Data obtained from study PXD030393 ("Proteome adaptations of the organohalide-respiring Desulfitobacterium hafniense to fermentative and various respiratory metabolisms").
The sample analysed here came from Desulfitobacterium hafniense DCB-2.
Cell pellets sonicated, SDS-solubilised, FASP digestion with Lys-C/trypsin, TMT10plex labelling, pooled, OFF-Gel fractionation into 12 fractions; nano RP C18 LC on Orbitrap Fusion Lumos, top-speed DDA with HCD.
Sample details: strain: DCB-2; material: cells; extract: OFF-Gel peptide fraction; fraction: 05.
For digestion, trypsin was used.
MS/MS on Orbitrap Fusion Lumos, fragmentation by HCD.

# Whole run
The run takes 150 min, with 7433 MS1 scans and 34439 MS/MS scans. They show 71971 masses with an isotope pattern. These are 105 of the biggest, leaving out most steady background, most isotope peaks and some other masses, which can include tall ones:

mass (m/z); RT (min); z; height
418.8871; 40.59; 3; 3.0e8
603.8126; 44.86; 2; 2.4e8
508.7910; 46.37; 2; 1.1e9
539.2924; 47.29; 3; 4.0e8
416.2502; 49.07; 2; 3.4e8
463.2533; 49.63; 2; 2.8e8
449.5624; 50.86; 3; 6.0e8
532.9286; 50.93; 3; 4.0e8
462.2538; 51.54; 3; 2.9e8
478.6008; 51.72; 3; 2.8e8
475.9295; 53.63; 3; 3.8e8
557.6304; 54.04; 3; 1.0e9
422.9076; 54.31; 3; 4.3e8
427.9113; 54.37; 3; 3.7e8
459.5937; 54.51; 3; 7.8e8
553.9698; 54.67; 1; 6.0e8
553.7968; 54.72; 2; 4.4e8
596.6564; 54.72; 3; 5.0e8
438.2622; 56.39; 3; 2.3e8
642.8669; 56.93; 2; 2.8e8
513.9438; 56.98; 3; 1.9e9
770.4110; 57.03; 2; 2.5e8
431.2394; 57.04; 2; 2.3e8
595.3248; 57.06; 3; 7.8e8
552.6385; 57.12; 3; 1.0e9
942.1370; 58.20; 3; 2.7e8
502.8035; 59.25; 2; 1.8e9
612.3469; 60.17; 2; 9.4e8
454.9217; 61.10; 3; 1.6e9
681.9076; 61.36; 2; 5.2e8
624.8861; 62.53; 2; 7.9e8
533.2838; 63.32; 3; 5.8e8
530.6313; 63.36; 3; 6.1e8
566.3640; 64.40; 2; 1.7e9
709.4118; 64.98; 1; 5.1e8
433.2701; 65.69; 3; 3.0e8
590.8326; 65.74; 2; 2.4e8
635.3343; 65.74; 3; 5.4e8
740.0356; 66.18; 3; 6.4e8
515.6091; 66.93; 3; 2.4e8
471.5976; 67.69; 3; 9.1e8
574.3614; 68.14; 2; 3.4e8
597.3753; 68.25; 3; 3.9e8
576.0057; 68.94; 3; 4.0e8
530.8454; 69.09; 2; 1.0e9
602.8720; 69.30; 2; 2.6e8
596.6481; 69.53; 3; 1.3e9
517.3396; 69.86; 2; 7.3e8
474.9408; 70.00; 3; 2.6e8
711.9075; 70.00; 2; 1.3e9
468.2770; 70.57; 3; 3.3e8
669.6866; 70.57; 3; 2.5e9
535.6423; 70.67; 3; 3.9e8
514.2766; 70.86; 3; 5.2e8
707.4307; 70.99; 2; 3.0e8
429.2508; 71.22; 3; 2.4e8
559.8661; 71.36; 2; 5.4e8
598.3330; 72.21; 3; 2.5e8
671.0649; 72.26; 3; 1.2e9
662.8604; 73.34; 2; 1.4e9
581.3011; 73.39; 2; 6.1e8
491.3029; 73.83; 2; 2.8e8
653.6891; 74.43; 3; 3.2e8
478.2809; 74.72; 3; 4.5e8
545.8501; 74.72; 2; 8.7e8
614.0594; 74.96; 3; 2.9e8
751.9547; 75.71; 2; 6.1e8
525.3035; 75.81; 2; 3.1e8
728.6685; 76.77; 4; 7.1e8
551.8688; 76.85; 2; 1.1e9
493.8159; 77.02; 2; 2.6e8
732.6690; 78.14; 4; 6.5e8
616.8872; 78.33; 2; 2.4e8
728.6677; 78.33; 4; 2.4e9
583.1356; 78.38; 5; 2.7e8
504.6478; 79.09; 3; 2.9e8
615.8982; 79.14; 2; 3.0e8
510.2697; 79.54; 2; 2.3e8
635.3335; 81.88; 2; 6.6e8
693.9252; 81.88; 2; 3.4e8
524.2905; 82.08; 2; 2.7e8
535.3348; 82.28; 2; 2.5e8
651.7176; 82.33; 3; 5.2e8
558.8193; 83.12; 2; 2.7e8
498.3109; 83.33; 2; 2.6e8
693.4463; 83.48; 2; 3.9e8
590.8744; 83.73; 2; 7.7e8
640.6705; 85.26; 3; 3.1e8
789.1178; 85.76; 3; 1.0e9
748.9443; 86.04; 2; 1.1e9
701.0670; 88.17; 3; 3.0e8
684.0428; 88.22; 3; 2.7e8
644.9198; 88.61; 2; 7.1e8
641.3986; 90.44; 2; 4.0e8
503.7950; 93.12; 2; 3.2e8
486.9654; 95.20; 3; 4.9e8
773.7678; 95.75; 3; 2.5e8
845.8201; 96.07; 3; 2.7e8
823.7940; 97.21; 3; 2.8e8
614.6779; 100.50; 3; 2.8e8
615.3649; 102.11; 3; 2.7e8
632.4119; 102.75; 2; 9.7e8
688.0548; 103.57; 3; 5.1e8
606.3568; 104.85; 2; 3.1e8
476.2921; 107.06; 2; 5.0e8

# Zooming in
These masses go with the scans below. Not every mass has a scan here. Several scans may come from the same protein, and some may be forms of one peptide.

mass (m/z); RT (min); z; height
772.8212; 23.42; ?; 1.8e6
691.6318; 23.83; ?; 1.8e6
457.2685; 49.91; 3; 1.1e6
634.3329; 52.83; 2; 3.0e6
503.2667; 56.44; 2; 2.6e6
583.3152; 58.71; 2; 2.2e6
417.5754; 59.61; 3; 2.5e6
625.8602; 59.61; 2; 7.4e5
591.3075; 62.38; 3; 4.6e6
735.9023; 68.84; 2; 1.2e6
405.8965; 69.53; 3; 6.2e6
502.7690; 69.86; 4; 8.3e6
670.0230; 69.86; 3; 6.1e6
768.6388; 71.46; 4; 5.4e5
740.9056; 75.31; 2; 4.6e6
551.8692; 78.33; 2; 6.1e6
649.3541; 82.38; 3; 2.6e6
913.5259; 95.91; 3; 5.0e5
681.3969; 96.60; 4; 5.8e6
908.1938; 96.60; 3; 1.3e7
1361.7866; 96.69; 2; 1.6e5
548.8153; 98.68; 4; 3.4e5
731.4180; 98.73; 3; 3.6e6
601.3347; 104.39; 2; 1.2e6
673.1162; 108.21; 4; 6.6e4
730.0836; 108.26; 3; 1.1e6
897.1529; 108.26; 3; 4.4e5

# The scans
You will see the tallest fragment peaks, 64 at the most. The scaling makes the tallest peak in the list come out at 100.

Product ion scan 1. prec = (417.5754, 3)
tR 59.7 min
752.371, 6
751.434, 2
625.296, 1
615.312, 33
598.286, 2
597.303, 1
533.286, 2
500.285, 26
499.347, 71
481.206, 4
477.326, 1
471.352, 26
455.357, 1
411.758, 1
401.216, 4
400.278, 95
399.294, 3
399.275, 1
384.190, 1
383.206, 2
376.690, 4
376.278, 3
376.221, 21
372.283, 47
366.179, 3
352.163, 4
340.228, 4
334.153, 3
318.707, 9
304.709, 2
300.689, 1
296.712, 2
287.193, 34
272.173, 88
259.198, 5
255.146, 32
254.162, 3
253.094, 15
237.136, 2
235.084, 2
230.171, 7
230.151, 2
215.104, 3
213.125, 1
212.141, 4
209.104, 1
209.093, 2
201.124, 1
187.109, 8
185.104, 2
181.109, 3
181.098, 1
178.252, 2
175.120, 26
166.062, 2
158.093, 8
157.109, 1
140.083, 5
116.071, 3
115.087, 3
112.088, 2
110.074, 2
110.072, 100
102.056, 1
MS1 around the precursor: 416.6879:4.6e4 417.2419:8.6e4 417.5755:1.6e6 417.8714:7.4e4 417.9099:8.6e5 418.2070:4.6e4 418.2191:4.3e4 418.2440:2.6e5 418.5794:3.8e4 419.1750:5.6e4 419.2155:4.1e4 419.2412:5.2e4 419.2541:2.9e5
Fragment ions: imm. E 102.056, imm. H 110.072, imm. R-NH3 112.088, y1-H2O 157.109, y1-NH3 158.093, y1 175.120, internal DV-CO 187.109, internal DV 215.104, intact tag 230.171, internal VH 237.136, internal HD 253.094, y2-H2O 254.162, y2-NH3 255.146, a1 259.198, y2 272.173, b1 287.193, b4²⁺ 318.707, internal VHD 352.163, a2 372.283, b5²⁺ 376.221, y6²⁺ 376.690, y3-H2O 383.206, y3-NH3 384.190, b2 400.278, y3 401.216, a3 471.352, internal HDVE 481.206, b3 499.347, y4 500.285, y5-H2O 597.303, y5-NH3 598.286, y5 615.312, b5 751.434, y6 752.371
Peptide candidates:
- [+229.1629]-GLVHDVEPR | very high, 99%

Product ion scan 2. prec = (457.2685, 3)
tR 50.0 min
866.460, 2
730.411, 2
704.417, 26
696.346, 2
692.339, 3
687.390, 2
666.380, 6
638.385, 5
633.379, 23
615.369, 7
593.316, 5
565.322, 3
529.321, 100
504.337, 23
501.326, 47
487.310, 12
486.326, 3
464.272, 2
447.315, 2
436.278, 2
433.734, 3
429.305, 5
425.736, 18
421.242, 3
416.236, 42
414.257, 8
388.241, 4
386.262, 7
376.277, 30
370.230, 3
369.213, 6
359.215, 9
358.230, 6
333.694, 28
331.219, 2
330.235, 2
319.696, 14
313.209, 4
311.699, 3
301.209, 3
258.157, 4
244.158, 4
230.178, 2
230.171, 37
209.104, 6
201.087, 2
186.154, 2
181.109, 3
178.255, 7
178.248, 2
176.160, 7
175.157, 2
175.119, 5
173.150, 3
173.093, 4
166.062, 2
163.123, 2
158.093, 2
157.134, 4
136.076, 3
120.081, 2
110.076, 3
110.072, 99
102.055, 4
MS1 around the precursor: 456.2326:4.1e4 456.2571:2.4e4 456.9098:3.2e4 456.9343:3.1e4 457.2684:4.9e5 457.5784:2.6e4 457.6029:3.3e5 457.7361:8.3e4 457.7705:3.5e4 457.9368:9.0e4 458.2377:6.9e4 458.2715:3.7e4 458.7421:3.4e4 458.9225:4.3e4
Fragment ions: imm. E 102.055, imm. H 110.072, internal AQ[+0.9840]-CO 173.093, internal HA-CO 181.109, internal AQ[+0.9840] 201.087, internal HA 209.104, intact tag 230.171, y2-NH3²⁺ 244.158, a1 331.219, b4²⁺ 333.694, b1 359.215, b5²⁺ 369.213, y1 376.277, a2 388.241, b2 416.236, y5²⁺ 421.242, b6²⁺ 433.734, y2-H2O 486.326, y2-NH3 487.310, a3 501.326, y2 504.337, b3 529.321, y3-H2O 615.369, y3 633.379, a4 638.385, b4 666.380, y4-NH3 687.390, y4 704.417, b6 866.460
Peptide candidates:
- [+229.1629]-EGIHAQ[+0.9840]QK[+229.1629] | very high, 99%

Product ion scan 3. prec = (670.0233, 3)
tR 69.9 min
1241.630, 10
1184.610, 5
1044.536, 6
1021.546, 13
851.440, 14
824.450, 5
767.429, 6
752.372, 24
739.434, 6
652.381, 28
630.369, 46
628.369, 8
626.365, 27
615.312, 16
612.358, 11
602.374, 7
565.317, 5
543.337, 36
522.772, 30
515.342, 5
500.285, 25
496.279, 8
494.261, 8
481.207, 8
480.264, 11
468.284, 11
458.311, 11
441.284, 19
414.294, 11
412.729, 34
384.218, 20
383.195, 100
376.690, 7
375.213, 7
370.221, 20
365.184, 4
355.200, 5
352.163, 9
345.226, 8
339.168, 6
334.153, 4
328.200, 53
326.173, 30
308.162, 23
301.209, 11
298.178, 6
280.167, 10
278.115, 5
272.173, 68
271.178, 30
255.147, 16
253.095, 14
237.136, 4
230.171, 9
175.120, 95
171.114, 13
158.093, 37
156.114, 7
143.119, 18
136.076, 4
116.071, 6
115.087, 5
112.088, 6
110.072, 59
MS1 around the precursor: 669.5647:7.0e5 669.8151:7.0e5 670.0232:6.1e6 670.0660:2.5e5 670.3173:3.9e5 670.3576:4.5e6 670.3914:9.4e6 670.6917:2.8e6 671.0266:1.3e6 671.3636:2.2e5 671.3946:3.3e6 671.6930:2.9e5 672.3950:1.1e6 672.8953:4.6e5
Compared with scan 1, this peptide measures about 757.34 Da heavier. The peaks in common include that scan's y1, y2, y4, y5, y6 and y6²⁺. Moved by the same mass: scan 1's b1 to 1044.536 (b8 here).
Fragment ions: imm. H 110.072, imm. R-NH3 112.088, imm. Y 136.076, internal GL-CO 143.119, y1-NH3 158.093, internal GL 171.114, y1 175.120, intact tag 230.171, internal VH 237.136, internal HD 253.095, y2-NH3 255.147, y2 272.173, internal GYG 278.115, b1 301.209, y5²⁺ 308.162, internal VEP 326.173, internal VHD 352.163, b5-H2O²⁺ 375.213, y6²⁺ 376.690, b5²⁺ 384.218, b6²⁺ 412.729, b2 414.294, internal HDVE 481.207, b7²⁺ 494.261, y4 500.285, a3 515.342, b8²⁺ 522.772, b3 543.337, a4 602.374, b4-H2O 612.358, y5 615.312, b4 630.369, a5 739.434, y6 752.372, b5 767.429, b6 824.450, y7 851.440, y9 1021.546, b8 1044.536, y10 1184.610, y11 1241.630
Peptide candidates:
- [+229.1629]-AIESHGYGLVHDVEPR | very high, 99%

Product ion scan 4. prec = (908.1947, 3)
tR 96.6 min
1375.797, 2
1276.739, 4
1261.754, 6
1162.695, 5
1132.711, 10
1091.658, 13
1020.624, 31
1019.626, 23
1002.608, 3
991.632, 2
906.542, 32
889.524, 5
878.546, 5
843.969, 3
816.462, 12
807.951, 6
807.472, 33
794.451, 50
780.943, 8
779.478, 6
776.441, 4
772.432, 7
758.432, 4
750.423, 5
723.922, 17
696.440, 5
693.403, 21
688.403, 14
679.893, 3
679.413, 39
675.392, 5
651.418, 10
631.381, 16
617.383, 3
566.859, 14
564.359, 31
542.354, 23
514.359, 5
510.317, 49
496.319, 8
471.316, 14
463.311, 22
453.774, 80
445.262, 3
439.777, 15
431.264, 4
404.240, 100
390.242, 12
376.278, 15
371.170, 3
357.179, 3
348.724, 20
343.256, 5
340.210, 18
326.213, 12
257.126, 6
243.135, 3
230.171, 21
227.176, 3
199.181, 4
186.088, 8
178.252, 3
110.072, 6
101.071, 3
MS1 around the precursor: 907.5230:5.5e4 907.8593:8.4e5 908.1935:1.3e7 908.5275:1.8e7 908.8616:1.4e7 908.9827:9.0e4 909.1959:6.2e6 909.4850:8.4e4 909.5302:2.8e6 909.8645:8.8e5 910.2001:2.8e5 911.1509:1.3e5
Fragment ions: imm. Q 101.071, imm. H 110.072, internal NA 186.088, internal LL-CO 199.181, internal LL 227.176, intact tag 230.171, internal LE 243.135, internal ANA 257.126, b4²⁺ 340.210, b1 343.256, internal LEN 357.179, internal NANA 371.170, y1 376.278, b5²⁺ 404.240, b6-NH3²⁺ 445.262, b6²⁺ 453.774, y2 463.311, b2 471.316, b7²⁺ 510.317, a3 514.359, b3 542.354, y3 564.359, b8²⁺ 566.859, b9²⁺ 631.381, a4 651.418, y4-H2O 675.392, b4 679.413, b10-NH3²⁺ 679.893, b10²⁺ 688.403, y4 693.403, b11²⁺ 723.922, b12-NH3²⁺ 772.432, y5-H2O 776.441, a5 779.478, b12²⁺ 780.943, y5 794.451, b5 807.472, b13-NH3²⁺ 807.951, b13²⁺ 816.462, y14-NH3²⁺ 843.969, a6 878.546, b6 906.542, a7 991.632, b7-NH3 1002.608, b7 1019.626, y7 1020.624, y8 1091.658, b8 1132.711, y9 1162.695, b9 1261.754, y10 1276.739, b10 1375.797
Peptide candidates:
- [+229.1629]-LQAHQVLLENANAALLTETSK[+229.1629] | very high, 99%

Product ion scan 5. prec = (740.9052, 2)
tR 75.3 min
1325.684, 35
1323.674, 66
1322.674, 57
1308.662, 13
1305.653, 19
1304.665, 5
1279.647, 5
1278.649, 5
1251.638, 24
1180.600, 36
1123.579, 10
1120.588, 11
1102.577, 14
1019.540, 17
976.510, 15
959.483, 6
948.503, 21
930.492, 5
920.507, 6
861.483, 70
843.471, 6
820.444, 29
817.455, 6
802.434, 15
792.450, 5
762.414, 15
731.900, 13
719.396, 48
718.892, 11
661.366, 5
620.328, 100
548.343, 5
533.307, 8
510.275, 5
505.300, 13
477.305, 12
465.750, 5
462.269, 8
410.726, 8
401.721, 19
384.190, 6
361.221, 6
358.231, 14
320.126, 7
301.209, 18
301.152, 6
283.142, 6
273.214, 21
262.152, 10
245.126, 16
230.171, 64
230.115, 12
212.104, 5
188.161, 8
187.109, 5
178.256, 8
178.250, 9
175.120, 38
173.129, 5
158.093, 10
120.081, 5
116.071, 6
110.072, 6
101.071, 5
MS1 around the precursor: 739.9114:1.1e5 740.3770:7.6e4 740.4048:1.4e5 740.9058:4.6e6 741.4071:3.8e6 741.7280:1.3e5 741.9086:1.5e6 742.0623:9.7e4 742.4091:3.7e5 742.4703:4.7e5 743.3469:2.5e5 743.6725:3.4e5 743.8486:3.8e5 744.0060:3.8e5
Fragment ions: imm. Q 101.071, imm. F 120.081, y1-NH3 158.093, y1 175.120, internal VS 187.109, internal TQ-H2O 212.104, internal TQ 230.115, intact tag 230.171, y2-NH3 245.126, y2 262.152, a1 273.214, internal TQA-H2O 283.142, internal TQA 301.152, b1 301.209, internal GFD 320.126, b2 358.231, y3 361.221, y4 462.269, a3 477.305, b3 505.300, y5 533.307, b4 620.328, y6 661.366, b5 719.396, p-H2O²⁺ 731.900, y7 762.414, a6 792.450, b6-H2O 802.434, b6 820.444, y8-H2O 843.471, y8 861.483, a7 920.507, b7-H2O 930.492, b7 948.503, y9-NH3 959.483, y9 976.510, b8 1019.540, b9-H2O 1102.577, b9 1120.588, y10 1123.579, y11 1180.600
Peptide candidates:
- [+229.1629]-AGFDVTQATVSR | very high, 99%

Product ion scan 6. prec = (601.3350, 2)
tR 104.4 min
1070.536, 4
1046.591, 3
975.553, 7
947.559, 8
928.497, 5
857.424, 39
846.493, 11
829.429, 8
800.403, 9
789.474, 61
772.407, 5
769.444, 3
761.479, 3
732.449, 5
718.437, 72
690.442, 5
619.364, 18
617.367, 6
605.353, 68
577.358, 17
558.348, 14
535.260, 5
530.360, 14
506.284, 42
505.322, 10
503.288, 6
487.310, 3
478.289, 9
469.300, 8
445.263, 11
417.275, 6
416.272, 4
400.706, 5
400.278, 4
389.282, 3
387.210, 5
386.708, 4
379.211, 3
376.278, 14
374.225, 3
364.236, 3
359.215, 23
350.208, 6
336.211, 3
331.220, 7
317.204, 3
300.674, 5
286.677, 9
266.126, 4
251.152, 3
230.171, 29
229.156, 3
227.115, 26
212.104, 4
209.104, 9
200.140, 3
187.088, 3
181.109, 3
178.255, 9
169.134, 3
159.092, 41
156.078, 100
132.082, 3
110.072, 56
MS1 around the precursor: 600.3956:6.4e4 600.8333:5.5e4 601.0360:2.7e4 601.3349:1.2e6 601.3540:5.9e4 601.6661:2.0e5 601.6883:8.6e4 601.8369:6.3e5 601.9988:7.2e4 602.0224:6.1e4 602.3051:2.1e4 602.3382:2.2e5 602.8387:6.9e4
Fragment ions: imm. H 110.072, y1 156.078, imm. W 159.092, y2-H2O 209.104, y2 227.115, intact tag 230.171, a1 331.220, b1 359.215, a2 478.289, b2 506.284, a3 577.358, b3 605.353, a4 690.442, b4 718.437, a5 761.479, b5 789.474, a6 947.559, b6 975.553, b7 1046.591
Peptide candidates:
- [+229.1629]-EFVLAWAH | very high, 99%

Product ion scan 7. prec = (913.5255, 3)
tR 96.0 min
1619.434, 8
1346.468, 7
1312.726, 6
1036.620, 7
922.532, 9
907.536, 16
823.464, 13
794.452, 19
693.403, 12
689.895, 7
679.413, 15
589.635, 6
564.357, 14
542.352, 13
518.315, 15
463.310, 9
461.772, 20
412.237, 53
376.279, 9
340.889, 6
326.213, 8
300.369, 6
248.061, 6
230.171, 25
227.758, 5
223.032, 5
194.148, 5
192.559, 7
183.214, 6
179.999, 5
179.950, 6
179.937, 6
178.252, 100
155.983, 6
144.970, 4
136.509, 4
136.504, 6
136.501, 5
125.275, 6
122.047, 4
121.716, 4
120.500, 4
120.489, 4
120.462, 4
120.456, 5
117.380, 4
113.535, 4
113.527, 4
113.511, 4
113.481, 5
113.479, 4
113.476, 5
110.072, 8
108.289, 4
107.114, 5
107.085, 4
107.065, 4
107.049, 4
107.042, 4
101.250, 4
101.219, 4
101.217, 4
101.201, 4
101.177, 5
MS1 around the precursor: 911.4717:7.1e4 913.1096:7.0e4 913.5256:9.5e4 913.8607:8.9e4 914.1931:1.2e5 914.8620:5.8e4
Fragment ions: imm. H 110.072, intact tag 230.171, y1 376.279, b5²⁺ 412.237, b6²⁺ 461.772, y2 463.310, b7²⁺ 518.315, b3 542.352, y3 564.357, y4 693.403, y5 794.452, b5 823.464, y6 907.536, b6 922.532
Peptide candidates:
- [+229.1629]-LQAH[+15.9949]QVLLENANAALLTETSK[+229.1629] | very low, 25%
- something unlisted | moderate, 75%

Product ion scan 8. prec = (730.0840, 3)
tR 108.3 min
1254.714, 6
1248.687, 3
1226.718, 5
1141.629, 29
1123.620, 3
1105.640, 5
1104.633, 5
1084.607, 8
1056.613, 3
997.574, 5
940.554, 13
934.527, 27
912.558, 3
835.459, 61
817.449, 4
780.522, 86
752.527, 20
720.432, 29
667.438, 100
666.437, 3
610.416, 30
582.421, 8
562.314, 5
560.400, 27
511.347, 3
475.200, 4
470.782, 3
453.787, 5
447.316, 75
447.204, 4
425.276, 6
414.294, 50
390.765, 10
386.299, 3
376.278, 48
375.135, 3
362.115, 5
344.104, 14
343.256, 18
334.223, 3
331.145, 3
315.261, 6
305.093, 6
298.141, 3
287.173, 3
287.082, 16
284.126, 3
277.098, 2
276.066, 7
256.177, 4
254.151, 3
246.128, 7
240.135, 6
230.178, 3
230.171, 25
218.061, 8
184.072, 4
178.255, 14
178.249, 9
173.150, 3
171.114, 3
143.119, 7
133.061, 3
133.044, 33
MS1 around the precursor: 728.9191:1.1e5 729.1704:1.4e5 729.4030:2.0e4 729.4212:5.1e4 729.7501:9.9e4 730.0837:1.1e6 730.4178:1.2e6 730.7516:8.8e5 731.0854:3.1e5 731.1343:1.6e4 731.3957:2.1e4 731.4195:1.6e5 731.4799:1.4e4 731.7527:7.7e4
Fragment ions: imm. C(cam) 133.044, internal GI-CO 143.119, internal GI 171.114, internal C[+57.0215]G 218.061, intact tag 230.171, internal PVG 254.151, internal DC[+57.0215] 276.066, internal C[+57.0215]GS-H2O 287.082, internal C[+57.0215]GS 305.093, a1 315.261, internal GIC[+57.0215] 331.145, b1 343.256, internal C[+57.0215]GSG 362.115, internal VDC[+57.0215] 375.135, y1 376.278, a2 386.299, b2 414.294, y2 447.316, b3 511.347, y3 560.400, a4 582.421, b4 610.416, b5 667.438, y4 720.432, a6 752.527, b6 780.522, y5-H2O 817.449, y5 835.459, a7 912.558, y6 934.527, b7 940.554, b8 997.574, a9 1056.613, b9 1084.607, y8 1104.633, y8 isotope 1105.640, b10-H2O 1123.620, b10 1141.629, a11 1226.718, y10 1248.687, b11 1254.714
Peptide candidates:
- [+229.1629]-IAPVGIC[+57.0215]GSGLVDC[+57.0215]LAK[+229.1629] | very high, 99%

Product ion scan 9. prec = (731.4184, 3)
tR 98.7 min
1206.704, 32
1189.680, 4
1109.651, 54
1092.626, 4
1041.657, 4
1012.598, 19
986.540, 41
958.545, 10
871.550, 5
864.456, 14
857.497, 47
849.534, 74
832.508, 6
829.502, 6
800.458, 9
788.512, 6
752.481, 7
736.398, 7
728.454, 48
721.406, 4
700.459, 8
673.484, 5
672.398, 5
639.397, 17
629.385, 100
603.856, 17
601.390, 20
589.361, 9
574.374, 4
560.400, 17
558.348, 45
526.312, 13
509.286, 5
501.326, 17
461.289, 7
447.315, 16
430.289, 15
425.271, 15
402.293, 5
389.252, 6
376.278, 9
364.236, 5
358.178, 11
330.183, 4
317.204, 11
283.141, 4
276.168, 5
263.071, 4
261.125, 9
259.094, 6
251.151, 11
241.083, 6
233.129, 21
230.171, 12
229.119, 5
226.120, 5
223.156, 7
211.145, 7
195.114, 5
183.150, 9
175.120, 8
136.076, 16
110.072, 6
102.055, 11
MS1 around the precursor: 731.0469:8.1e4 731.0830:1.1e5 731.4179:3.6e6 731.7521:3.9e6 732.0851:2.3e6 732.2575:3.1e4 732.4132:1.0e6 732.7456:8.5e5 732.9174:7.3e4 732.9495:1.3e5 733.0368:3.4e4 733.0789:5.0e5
Fragment ions: imm. E 102.055, imm. H 110.072, imm. Y 136.076, y1 175.120, internal PI-CO 183.150, internal PP 195.114, internal PI 211.145, internal LH-CO 223.156, internal VE 229.119, intact tag 230.171, internal PY-CO 233.129, internal EE-H2O 241.083, internal LH 251.151, internal EE 259.094, internal PY 261.125, y2 276.168, b1 317.204, internal PPY 358.178, internal ILH 364.236, y3 389.252, a2 402.293, y7²⁺ 425.271, b2 430.289, internal PILH 461.289, b3 501.326, y4-NH3 509.286, y4 526.312, b4 558.348, internal PILHI 574.374, a5 601.390, y10²⁺ 603.856, b5 629.385, y5 639.397, a6 700.459, internal PYPILH 721.406, b6 728.454, y6 752.481, a7 829.502, y7-NH3 832.508, y7 849.534, b7 857.497, a8 958.545, b8 986.540, y8 1012.598, y9-NH3 1092.626, y9 1109.651, y10-NH3 1189.680, y10 1206.704
Peptide candidates:
- [+229.1629]-SLAGAVEEPPYPILHITR | very high, 99%

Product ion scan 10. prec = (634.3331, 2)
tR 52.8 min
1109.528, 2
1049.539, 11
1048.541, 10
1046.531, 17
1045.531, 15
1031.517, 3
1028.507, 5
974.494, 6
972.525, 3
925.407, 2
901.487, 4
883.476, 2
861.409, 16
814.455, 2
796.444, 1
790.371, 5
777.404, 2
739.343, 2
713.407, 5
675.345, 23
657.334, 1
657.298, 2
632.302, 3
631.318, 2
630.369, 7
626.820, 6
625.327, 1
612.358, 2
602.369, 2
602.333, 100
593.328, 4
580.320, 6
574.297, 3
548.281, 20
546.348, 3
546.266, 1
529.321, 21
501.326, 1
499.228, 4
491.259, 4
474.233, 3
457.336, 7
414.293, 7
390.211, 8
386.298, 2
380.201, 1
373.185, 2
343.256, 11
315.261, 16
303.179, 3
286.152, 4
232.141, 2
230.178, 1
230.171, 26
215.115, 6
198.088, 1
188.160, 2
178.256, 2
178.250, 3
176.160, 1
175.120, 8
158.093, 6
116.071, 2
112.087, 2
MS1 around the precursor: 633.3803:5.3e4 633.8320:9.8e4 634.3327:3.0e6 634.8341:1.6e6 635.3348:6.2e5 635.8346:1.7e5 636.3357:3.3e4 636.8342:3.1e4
Fragment ions: imm. R-NH3 112.087, y1-NH3 158.093, y1 175.120, y2-NH3 215.115, intact tag 230.171, y2 232.141, y3-NH3 286.152, y3 303.179, a1 315.261, b1 343.256, y4-NH3 373.185, a2 386.298, y4 390.211, b2 414.293, y5-NH3 474.233, y5 491.259, a3 501.326, b3 529.321, y6-CH4SO 574.297, p-CH4SO²⁺ 602.333, b4-H2O 612.358, p-H2O²⁺ 625.327, b4 630.369, y7-CH4SO 675.345, b5-CH4SO 713.407, y7 739.343, b5 777.404, y8-CH4SO 790.371, b6-CH4SO 814.455, y9-CH4SO 861.409, b7-CH4SO 901.487, y9 925.407, b8-CH4SO 972.525
Peptide candidates:
- [+229.1629]-IADTM[+15.9949]TSAGR | very high, 99%

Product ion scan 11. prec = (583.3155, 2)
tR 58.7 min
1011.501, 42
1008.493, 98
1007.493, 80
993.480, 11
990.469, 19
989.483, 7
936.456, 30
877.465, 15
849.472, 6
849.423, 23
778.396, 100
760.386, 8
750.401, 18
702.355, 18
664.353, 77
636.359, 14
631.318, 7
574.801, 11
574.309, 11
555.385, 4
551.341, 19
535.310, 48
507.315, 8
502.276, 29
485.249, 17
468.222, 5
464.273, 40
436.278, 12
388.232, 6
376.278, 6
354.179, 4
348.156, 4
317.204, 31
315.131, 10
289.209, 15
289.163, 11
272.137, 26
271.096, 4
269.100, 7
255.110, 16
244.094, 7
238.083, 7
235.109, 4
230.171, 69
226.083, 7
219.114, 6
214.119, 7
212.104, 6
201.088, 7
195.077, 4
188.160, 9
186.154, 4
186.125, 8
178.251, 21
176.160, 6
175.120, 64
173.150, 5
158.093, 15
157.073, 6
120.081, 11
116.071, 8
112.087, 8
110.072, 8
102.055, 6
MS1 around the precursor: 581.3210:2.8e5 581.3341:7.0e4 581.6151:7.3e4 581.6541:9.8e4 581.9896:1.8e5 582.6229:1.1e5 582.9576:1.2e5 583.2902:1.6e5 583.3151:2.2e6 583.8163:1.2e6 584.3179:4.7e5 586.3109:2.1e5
Fragment ions: imm. E 102.055, imm. R-NH3 112.087, imm. F 120.081, y1-NH3 158.093, y1 175.120, internal NV-CO 186.125, internal AE 201.088, internal NV 214.119, internal FA 219.114, internal EN-H2O 226.083, intact tag 230.171, internal EN 244.094, y2-NH3 272.137, y2 289.163, a1 289.209, internal AEN 315.131, b1 317.204, internal FAE 348.156, y3 388.232, a2 436.278, b2 464.273, y4-NH3 485.249, y4 502.276, a3 507.315, b3 535.310, p-H2O²⁺ 574.309, p-NH3²⁺ 574.801, y5 631.318, a4 636.359, b4 664.353, y6 702.355, a5 750.401, b5-H2O 760.386, b5 778.396, y7 849.423, a6 849.472, b6 877.465
Peptide candidates:
- [+229.1629]-SFAENVNR | very high, 99%

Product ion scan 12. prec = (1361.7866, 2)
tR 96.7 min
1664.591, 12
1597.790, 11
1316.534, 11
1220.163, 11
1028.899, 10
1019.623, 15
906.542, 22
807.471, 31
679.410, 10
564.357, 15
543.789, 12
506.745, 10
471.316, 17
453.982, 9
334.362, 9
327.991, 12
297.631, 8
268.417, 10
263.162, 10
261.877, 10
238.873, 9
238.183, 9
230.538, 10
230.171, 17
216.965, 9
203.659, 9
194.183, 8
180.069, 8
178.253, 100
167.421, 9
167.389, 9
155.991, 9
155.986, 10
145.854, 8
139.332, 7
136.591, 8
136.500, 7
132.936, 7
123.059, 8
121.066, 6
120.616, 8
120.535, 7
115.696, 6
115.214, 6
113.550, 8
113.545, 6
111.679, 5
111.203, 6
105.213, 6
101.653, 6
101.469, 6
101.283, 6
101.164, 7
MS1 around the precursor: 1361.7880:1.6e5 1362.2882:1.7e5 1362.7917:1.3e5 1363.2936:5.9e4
Same neutral mass as scan 4, in a different charge state and at about the same time. The peaks in common include that scan's b2, b4, b5, b6, b7 and y3.
Fragment ions: intact tag 230.171, b2 471.316, y3 564.357, b4 679.410, b5 807.471, b6 906.542, b7 1019.623
Peptide candidates:
- [+229.1629]-LQAHQVLLENANAALLTETSK[+229.1629] | high, 90%

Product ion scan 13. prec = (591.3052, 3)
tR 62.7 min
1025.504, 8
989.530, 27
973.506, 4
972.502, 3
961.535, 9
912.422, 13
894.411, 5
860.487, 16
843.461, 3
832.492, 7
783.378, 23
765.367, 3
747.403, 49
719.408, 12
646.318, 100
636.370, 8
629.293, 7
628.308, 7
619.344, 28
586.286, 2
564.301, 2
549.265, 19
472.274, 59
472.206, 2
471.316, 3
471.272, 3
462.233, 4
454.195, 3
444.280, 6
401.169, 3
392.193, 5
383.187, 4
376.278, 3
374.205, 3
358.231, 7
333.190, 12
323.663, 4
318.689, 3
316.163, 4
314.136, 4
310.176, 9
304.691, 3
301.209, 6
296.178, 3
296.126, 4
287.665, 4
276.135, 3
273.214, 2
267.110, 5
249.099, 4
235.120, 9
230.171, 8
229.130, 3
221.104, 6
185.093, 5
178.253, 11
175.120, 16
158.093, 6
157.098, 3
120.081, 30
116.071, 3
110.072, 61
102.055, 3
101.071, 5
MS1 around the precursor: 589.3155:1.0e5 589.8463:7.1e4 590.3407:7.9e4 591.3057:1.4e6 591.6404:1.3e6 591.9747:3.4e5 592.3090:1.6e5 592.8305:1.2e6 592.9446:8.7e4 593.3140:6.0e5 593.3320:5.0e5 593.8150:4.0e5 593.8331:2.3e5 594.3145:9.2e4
Fragment ions: imm. Q 101.071, imm. E 102.055, imm. H 110.072, imm. F 120.081, internal PS-CO 157.098, y1-NH3 158.093, y1 175.120, internal PS 185.093, y2-NH3 229.130, intact tag 230.171, internal HP 235.120, internal EH-H2O 249.099, internal EH 267.110, a1 273.214, internal FQ 276.135, internal PSQ[+0.9840]-H2O 296.126, b1 301.209, internal PSQ[+0.9840] 314.136, y3-NH3 316.163, y6²⁺ 323.663, y3 333.190, b2 358.231, y7-H2O²⁺ 383.187, y7²⁺ 392.193, internal PSQ[+0.9840]S 401.169, a3 444.280, y4 462.233, internal PSQ[+0.9840]SA 472.206, b3 472.274, y5 549.265, b4 619.344, y6-H2O 628.308, y6-NH3 629.293, y6 646.318, a5 719.408, b5 747.403, y7-H2O 765.367, y7 783.378, a6 832.492, b6-NH3 843.461, b6 860.487, y8-H2O 894.411, y8 912.422, a7 961.535, b7-NH3 972.502, b7 989.530, y9 1025.504
Peptide candidates:
- [+229.1629]-AGNFQLEHPSQ[+0.9840]SAR | very high, 99%

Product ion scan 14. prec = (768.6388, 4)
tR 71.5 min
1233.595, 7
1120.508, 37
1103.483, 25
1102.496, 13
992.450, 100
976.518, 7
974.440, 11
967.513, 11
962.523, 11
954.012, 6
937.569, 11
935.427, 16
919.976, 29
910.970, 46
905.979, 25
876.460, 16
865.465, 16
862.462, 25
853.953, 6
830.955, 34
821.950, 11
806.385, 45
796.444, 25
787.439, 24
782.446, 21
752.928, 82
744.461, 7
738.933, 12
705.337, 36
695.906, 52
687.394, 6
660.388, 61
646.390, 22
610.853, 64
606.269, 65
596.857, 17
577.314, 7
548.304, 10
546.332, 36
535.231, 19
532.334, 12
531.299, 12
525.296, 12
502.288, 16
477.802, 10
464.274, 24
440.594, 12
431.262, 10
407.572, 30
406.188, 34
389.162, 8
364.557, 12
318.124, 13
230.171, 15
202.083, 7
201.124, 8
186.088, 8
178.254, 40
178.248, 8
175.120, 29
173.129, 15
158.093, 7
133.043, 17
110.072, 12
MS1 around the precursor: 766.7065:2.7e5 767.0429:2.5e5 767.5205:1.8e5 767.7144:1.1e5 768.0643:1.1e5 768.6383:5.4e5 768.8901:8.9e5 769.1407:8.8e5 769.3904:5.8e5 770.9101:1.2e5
Fragment ions: imm. H 110.072, imm. C(cam) 133.043, y1-NH3 158.093, internal SI-CO 173.129, y1 175.120, internal AN 186.088, internal SI 201.124, internal NS 202.083, intact tag 230.171, y2-NH3 318.124, b8³⁺ 364.557, y3-NH3 389.162, y3 406.188, b9³⁺ 407.572, b10³⁺ 440.594, b11³⁺ 464.274, b7²⁺ 477.802, b12³⁺ 502.288, b13³⁺ 531.299, y4 535.231, b8²⁺ 546.332, y5 606.269, b9²⁺ 610.853, b10²⁺ 660.388, b11-NH3²⁺ 687.394, b11²⁺ 695.906, y6 705.337, b5 744.461, b12²⁺ 752.928, b13-H2O²⁺ 787.439, b13²⁺ 796.444, y7 806.385, b14²⁺ 876.460, b15-H2O²⁺ 910.970, b15²⁺ 919.976, y8 935.427, b7-NH3 937.569, b16-H2O²⁺ 967.513, y9-H2O 974.440, b16²⁺ 976.518, y9 992.450, y10-H2O 1102.496, y10-NH3 1103.483, y10 1120.508, y11 1233.595
Peptide candidates:
- [+229.1629]-SASIRPLHEVANSC[+57.0215]SLQGETVAEAC[+57.0215]R | very high, 99%

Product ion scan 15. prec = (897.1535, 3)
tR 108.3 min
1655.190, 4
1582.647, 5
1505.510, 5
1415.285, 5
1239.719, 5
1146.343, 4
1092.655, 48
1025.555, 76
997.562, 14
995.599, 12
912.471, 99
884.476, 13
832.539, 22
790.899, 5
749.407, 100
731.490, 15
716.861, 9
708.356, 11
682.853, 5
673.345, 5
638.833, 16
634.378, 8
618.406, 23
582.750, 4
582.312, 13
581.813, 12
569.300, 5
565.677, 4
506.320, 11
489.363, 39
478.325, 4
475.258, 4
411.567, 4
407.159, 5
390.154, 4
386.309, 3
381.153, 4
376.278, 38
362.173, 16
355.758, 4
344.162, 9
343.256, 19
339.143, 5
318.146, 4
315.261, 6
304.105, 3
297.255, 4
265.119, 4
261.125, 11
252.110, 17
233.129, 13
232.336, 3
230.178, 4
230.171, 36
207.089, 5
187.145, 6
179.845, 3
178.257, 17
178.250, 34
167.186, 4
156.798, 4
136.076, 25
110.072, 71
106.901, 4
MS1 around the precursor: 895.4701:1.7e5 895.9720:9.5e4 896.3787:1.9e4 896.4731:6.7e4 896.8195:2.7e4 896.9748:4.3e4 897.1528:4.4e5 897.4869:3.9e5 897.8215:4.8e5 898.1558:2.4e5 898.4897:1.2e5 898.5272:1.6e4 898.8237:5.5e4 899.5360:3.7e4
Fragment ions: imm. H 110.072, imm. Y 136.076, intact tag 230.171, internal PY-CO 233.129, internal HN 252.110, internal PY 261.125, internal YT 265.119, a1 315.261, internal HNS 339.143, b1 343.256, internal PYT-H2O 344.162, internal PYT 362.173, y1 376.278, internal YQD 407.159, internal PYTL 475.258, a2 478.325, y2 489.363, b2 506.320, b7²⁺ 581.813, b7²⁺ isotope 582.312, y3 618.406, b3 634.378, b8²⁺ 638.833, b9-H2O²⁺ 673.345, b10-H2O²⁺ 716.861, y4 731.490, b4 749.407, y5 832.539, a5 884.476, b5 912.471, y6 995.599, a6 997.562, b6 1025.555, y7 1092.655, y8 1239.719
Peptide candidates:
- [+229.1629]-LYQDYIHNSSFPYTLELK[+229.1629] | very high, 99%

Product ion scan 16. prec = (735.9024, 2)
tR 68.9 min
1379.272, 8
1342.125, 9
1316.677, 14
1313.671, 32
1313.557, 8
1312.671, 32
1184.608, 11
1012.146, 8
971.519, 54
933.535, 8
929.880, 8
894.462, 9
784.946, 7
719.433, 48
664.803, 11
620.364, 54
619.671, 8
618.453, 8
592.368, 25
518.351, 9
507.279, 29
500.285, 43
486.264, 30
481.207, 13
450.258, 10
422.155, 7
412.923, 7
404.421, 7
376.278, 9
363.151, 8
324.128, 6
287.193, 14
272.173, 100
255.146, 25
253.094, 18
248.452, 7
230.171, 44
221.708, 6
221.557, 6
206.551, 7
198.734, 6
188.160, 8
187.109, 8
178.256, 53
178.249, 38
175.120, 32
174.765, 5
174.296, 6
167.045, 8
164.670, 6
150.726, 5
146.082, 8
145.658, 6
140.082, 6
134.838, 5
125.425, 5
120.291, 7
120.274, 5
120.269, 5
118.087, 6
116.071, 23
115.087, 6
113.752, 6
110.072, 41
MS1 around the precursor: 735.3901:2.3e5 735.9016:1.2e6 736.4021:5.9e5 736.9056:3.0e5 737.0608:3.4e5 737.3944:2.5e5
Against scan 1, the neutral mass is about 220.09 Da heavier. The peaks in common include that scan's b1, y1, y2 and y4. Shifted by that mass, divided by the ion's charge: scan 1's b2 to 620.364 (b4 here), b3 to 719.433 (b5 here), b5 to 971.519 (b7 here), b5²⁺ to 486.264 (b7²⁺ here).
Fragment ions: imm. H 110.072, y1 175.120, intact tag 230.171, internal HD 253.094, y2-NH3 255.146, y2 272.173, b1 287.193, b2 450.258, internal HDVE 481.207, b7²⁺ 486.264, y4 500.285, b3 507.279, a4 592.368, b4 620.364, b5 719.433, b7 971.519, y10 1184.608
Peptide candidates:
- [+229.1629]-GYGLVHDVEPR | very high, 99%

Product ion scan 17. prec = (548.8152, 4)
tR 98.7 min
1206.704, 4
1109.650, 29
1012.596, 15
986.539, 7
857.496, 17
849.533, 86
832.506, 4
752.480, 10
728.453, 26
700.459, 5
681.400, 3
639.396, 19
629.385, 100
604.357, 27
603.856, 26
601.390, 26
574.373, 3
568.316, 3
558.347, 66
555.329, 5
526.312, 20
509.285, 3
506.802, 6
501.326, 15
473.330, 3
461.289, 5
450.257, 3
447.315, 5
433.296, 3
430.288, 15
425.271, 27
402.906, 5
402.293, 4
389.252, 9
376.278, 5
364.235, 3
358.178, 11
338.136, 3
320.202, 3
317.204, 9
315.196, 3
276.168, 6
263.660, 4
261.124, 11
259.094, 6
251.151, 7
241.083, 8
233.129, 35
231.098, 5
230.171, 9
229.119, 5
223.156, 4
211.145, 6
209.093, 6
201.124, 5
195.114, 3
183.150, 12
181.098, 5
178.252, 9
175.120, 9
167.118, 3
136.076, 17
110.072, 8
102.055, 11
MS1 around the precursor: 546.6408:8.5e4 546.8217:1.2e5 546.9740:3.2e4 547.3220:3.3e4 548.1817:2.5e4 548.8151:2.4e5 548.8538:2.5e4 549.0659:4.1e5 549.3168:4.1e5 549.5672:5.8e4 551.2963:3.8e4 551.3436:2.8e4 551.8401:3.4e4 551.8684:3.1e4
Same neutral mass as scan 9, in a different charge state and at about the same time. Recurring here: scan 9's y5, y6, y7, y7²⁺, y8, y9, y10 and y10²⁺.
Fragment ions: imm. E 102.055, imm. H 110.072, imm. Y 136.076, internal PP-CO 167.118, y1 175.120, internal PI-CO 183.150, internal PP 195.114, internal VE-CO 201.124, internal PI 211.145, internal LH-CO 223.156, internal VE 229.119, intact tag 230.171, internal EE-CO 231.098, internal PY-CO 233.129, internal EE-H2O 241.083, internal LH 251.151, internal EE 259.094, internal PY 261.124, y4²⁺ 263.660, y2 276.168, b1 317.204, y5²⁺ 320.202, internal PPY 358.178, internal ILH 364.235, y3 389.252, a2 402.293, y10³⁺ 402.906, y7²⁺ 425.271, b2 430.288, internal PILH 461.289, a3 473.330, b3 501.326, y8²⁺ 506.802, y4-NH3 509.285, y4 526.312, y9²⁺ 555.329, b4 558.347, internal PPYPI 568.316, internal PILHI 574.373, a5 601.390, y10²⁺ 603.856, y10²⁺ isotope 604.357, b5 629.385, y5 639.396, internal PPYPIL 681.400, a6 700.459, b6 728.453, y6 752.480, y7-NH3 832.506, y7 849.533, b7 857.496, b8 986.539, y8 1012.596, y9 1109.650, y10 1206.704
Peptide candidates:
- [+229.1629]-SLAGAVEEPPYPILHITR | very high, 99%

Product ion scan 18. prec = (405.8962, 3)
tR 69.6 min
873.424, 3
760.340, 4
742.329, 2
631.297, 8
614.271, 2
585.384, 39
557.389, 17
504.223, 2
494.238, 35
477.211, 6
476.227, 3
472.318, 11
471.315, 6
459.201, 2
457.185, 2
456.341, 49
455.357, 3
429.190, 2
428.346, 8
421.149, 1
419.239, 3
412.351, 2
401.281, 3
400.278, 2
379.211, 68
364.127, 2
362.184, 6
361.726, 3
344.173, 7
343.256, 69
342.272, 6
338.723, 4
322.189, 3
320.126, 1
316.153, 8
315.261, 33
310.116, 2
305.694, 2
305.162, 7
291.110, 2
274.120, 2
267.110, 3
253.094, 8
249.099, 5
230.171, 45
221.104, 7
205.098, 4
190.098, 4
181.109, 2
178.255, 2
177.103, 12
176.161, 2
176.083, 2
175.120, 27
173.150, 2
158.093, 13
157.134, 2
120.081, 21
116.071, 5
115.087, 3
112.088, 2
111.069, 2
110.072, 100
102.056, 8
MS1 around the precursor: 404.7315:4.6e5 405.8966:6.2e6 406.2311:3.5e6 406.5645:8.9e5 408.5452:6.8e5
Fragment ions: imm. E 102.056, imm. H 110.072, imm. R-NH3 112.088, imm. F 120.081, y1-NH3 158.093, y1 175.120, internal GF-CO 177.103, internal GF 205.098, intact tag 230.171, internal EH-H2O 249.099, internal HD 253.094, internal EH 267.110, y2-NH3 305.162, internal HDG 310.116, a1 315.261, y5²⁺ 316.153, internal DGF 320.126, y2 322.189, b1 343.256, b4²⁺ 361.726, y3-NH3 362.184, y3 379.211, b5²⁺ 419.239, a2 428.346, b2 456.341, internal HDGF 457.185, y4-H2O 476.227, y4-NH3 477.211, y4 494.238, a3 557.389, b3 585.384, y5-NH3 614.271, y5 631.297, y6-H2O 742.329, y6 760.340, y7 873.424
Peptide candidates:
- [+229.1629]-ILEHDGFR | very high, 99%

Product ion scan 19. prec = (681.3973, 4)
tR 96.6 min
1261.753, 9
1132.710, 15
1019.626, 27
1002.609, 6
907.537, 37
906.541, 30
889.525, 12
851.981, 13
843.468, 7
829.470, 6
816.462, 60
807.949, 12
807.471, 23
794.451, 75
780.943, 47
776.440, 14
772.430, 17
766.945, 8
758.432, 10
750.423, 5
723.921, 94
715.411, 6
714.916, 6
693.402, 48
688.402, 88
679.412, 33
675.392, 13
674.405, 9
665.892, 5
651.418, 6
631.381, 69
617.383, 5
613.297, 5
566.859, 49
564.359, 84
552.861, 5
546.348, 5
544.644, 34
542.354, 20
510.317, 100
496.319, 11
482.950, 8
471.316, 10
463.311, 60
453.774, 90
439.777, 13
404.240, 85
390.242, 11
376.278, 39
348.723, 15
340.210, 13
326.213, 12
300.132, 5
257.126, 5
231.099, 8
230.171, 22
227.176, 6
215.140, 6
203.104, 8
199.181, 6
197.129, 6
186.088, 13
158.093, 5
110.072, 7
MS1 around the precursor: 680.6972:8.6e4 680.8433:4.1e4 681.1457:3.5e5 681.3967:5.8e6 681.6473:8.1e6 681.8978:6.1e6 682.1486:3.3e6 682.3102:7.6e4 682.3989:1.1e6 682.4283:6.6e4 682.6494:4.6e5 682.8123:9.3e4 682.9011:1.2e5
The same neutral mass as scan 12, in a different charge state and at about the same time. The peaks in common include scan 12's b2, b4, b5, b6, b7 and y3.
Fragment ions: imm. H 110.072, internal NA-CO 158.093, internal NA 186.088, internal LT-H2O 197.129, internal LL-CO 199.181, internal TE-CO 203.104, internal LT 215.140, internal LL 227.176, intact tag 230.171, internal TE 231.099, internal ANA 257.126, internal NAN 300.132, b4²⁺ 340.210, y1 376.278, b5²⁺ 404.240, b6²⁺ 453.774, y2 463.311, b2 471.316, b7²⁺ 510.317, b3 542.354, y3-H2O 546.348, y3 564.359, b8²⁺ 566.859, b9²⁺ 631.381, a4 651.418, y4-H2O 675.392, b4 679.412, b10²⁺ 688.402, y4 693.402, b11-H2O²⁺ 714.916, b11-NH3²⁺ 715.411, b11²⁺ 723.921, b12-NH3²⁺ 772.430, y5-H2O 776.440, b12²⁺ 780.943, y5 794.451, b5 807.471, b13-NH3²⁺ 807.949, b13²⁺ 816.462, b14-NH3²⁺ 843.468, b14²⁺ 851.981, b6 906.541, y6 907.537, b7-NH3 1002.609, b7 1019.626, b8 1132.710, b9 1261.753
Peptide candidates:
- [+229.1629]-LQAHQVLLENANAALLTETSK[+229.1629] | very high, 99%

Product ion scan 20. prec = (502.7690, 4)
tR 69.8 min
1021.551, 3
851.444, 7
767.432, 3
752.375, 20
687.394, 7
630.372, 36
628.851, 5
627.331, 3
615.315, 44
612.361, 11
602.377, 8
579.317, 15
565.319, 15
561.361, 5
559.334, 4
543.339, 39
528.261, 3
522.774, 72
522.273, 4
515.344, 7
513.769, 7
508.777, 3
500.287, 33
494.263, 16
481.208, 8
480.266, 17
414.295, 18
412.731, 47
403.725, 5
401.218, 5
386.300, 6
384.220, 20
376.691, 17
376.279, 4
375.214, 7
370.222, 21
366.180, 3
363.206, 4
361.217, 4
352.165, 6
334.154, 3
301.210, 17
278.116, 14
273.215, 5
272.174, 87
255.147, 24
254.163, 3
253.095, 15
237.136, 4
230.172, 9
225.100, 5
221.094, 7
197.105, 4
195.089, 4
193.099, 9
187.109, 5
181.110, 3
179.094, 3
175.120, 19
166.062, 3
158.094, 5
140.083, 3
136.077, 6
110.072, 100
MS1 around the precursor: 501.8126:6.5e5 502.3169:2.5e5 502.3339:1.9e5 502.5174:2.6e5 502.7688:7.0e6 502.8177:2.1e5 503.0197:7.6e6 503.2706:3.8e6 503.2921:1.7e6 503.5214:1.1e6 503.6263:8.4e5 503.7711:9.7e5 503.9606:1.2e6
Same neutral mass as scan 3, in a different charge state and at about the same time. Shared peaks include that scan's y1, y2, y4, y5, y6, y6²⁺, y7 and y9.
Fragment ions: imm. H 110.072, imm. Y 136.077, y1-NH3 158.094, y1 175.120, internal GY-CO 193.099, internal HG 195.089, internal SH-CO 197.105, internal GY 221.094, internal SH 225.100, intact tag 230.172, internal VH 237.136, internal HD 253.095, y2-H2O 254.163, y2-NH3 255.147, y2 272.174, a1 273.215, internal GYG 278.116, b1 301.210, internal VHD 352.165, b5-H2O²⁺ 375.214, y6²⁺ 376.691, b5²⁺ 384.220, a2 386.300, y3 401.218, b6-H2O²⁺ 403.725, b6²⁺ 412.731, b2 414.295, internal HDVE 481.208, b7²⁺ 494.263, y4 500.287, b8-H2O²⁺ 513.769, a3 515.344, b8²⁺ 522.774, b3 543.339, b9²⁺ 579.317, a4 602.377, b4-H2O 612.361, y5 615.315, b10²⁺ 628.851, b4 630.372, y6 752.375, b5 767.432, y7 851.444, y9 1021.551
Peptide candidates:
- [+229.1629]-AIESHGYGLVHDVEPR | very high, 99%

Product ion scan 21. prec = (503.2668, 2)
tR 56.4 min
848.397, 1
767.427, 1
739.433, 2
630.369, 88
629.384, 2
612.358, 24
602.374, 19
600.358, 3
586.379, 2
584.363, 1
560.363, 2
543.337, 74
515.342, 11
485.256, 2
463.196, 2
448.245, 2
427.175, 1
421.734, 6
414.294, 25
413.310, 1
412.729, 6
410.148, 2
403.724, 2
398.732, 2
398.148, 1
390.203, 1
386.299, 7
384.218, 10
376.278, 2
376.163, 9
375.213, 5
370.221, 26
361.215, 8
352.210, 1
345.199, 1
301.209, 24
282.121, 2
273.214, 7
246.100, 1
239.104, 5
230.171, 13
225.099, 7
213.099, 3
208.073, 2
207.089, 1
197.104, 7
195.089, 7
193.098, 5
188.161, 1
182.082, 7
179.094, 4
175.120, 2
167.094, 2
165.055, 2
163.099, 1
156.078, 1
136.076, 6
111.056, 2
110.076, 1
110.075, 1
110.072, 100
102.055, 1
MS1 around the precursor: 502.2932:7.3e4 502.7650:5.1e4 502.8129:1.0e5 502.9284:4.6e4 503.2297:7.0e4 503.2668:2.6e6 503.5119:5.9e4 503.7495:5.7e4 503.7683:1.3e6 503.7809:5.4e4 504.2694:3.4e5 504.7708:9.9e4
Relative to scan 20, this peptide measures about 1002.53 Da lighter. Shared peaks include that scan's b1, b2, b3, b4, b5, b5²⁺ and b6²⁺.
Fragment ions: imm. E 102.055, imm. H 110.072, imm. Y 136.076, internal HG-CO 167.094, y1 182.082, internal HG 195.089, internal SH-CO 197.104, internal SH-H2O 207.089, internal SH 225.099, intact tag 230.171, y2 239.104, a1 273.214, internal SHG 282.121, b1 301.209, b5-H2O²⁺ 375.213, y3 376.163, b5²⁺ 384.218, a2 386.299, b6-H2O²⁺ 403.724, b6²⁺ 412.729, b2 414.294, y4 463.196, a3 515.342, b3 543.337, a4 602.374, b4-H2O 612.358, b4 630.369, a5 739.433, b5 767.427
Peptide candidates:
- [+229.1629]-AIESHGY | very high, 98%

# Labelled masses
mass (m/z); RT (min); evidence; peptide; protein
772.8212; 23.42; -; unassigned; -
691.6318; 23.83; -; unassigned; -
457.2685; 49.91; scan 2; [+229.1629]-EGIHAQ[+0.9840]QK[+229.1629]; CSN1S1 of Bos taurus, a contaminant
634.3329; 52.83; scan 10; [+229.1629]-IADTM[+15.9949]TSAGR; ATPase (B8FVQ3)
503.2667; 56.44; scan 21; [+229.1629]-AIESHGY; Metal dependent phosphohydrolase (B8FWT3)
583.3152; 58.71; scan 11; [+229.1629]-SFAENVNR; Metal dependent phosphohydrolase (B8FWT3)
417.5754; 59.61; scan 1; [+229.1629]-GLVHDVEPR; Metal dependent phosphohydrolase (B8FWT3)
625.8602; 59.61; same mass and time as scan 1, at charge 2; [+229.1629]-GLVHDVEPR; Metal dependent phosphohydrolase (B8FWT3)
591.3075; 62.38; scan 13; [+229.1629]-AGNFQLEHPSQ[+0.9840]SAR; Ferredoxin (B8FXA0)
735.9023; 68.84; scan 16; [+229.1629]-GYGLVHDVEPR; Metal dependent phosphohydrolase (B8FWT3)
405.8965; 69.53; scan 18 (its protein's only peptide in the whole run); [+229.1629]-ILEHDGFR; NADH dehydrogenase (Ubiquinone) 30 kDa subunit (B8FUL9) (rests on one peptide)
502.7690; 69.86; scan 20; [+229.1629]-AIESHGYGLVHDVEPR; Metal dependent phosphohydrolase (B8FWT3)
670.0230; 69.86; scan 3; [+229.1629]-AIESHGYGLVHDVEPR; Metal dependent phosphohydrolase (B8FWT3)
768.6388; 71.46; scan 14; [+229.1629]-SASIRPLHEVANSC[+57.0215]SLQGETVAEAC[+57.0215]R; SAM-dependent methyltransferase (B8FWE5)
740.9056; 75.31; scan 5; [+229.1629]-AGFDVTQATVSR; argR
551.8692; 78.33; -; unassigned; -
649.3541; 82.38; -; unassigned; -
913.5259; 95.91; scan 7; [+229.1629]-LQAH[+15.9949]QVLLENANAALLTETSK[+229.1629] (only a guess); Ferredoxin (B8FXA0), if the peptide is right
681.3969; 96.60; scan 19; [+229.1629]-LQAHQVLLENANAALLTETSK[+229.1629]; Ferredoxin (B8FXA0)
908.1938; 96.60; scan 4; [+229.1629]-LQAHQVLLENANAALLTETSK[+229.1629]; Ferredoxin (B8FXA0)
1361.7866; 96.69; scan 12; [+229.1629]-LQAHQVLLENANAALLTETSK[+229.1629]; Ferredoxin (B8FXA0)
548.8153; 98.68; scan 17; [+229.1629]-SLAGAVEEPPYPILHITR; SAM-dependent methyltransferase (B8FWE5)
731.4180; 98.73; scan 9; [+229.1629]-SLAGAVEEPPYPILHITR; SAM-dependent methyltransferase (B8FWE5)
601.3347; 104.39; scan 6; [+229.1629]-EFVLAWAH; Ferredoxin (B8FXA0)
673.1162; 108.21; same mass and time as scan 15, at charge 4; [+229.1629]-LYQDYIHNSSFPYTLELK[+229.1629]; ATPase (B8FVQ3)
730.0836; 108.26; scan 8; [+229.1629]-IAPVGIC[+57.0215]GSGLVDC[+57.0215]LAK[+229.1629]; Ferredoxin (B8FXA0)
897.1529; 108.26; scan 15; [+229.1629]-LYQDYIHNSSFPYTLELK[+229.1629]; ATPase (B8FVQ3)

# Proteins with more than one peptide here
- Scans 1, 3, 11, 16, 20 and 21: 5 peptides of Metal dependent phosphohydrolase (Dhaf_4580, B8FWT3). These scans cover residues 87-102 and 147-154 of its 200 residues.
- Scans 4, 6, 8, 12, 13 and 19: 4 peptides of Ferredoxin (Dhaf_2795, B8FXA0). These scans cover residues 95-115, 441-457, 467-480 and 489-496 of its 638 residues. Scan 7 may belong here too.
- Scans 9, 14 and 17: 2 peptides of SAM-dependent methyltransferase (Dhaf_2731, B8FWE5). These scans cover residues 40-57 and 209-234 of its 279 residues.
- Scans 10 and 15: 2 peptides of ATPase (Dhaf_4450, B8FVQ3). These scans cover residues 161-178 and 231-240 of its 398 residues.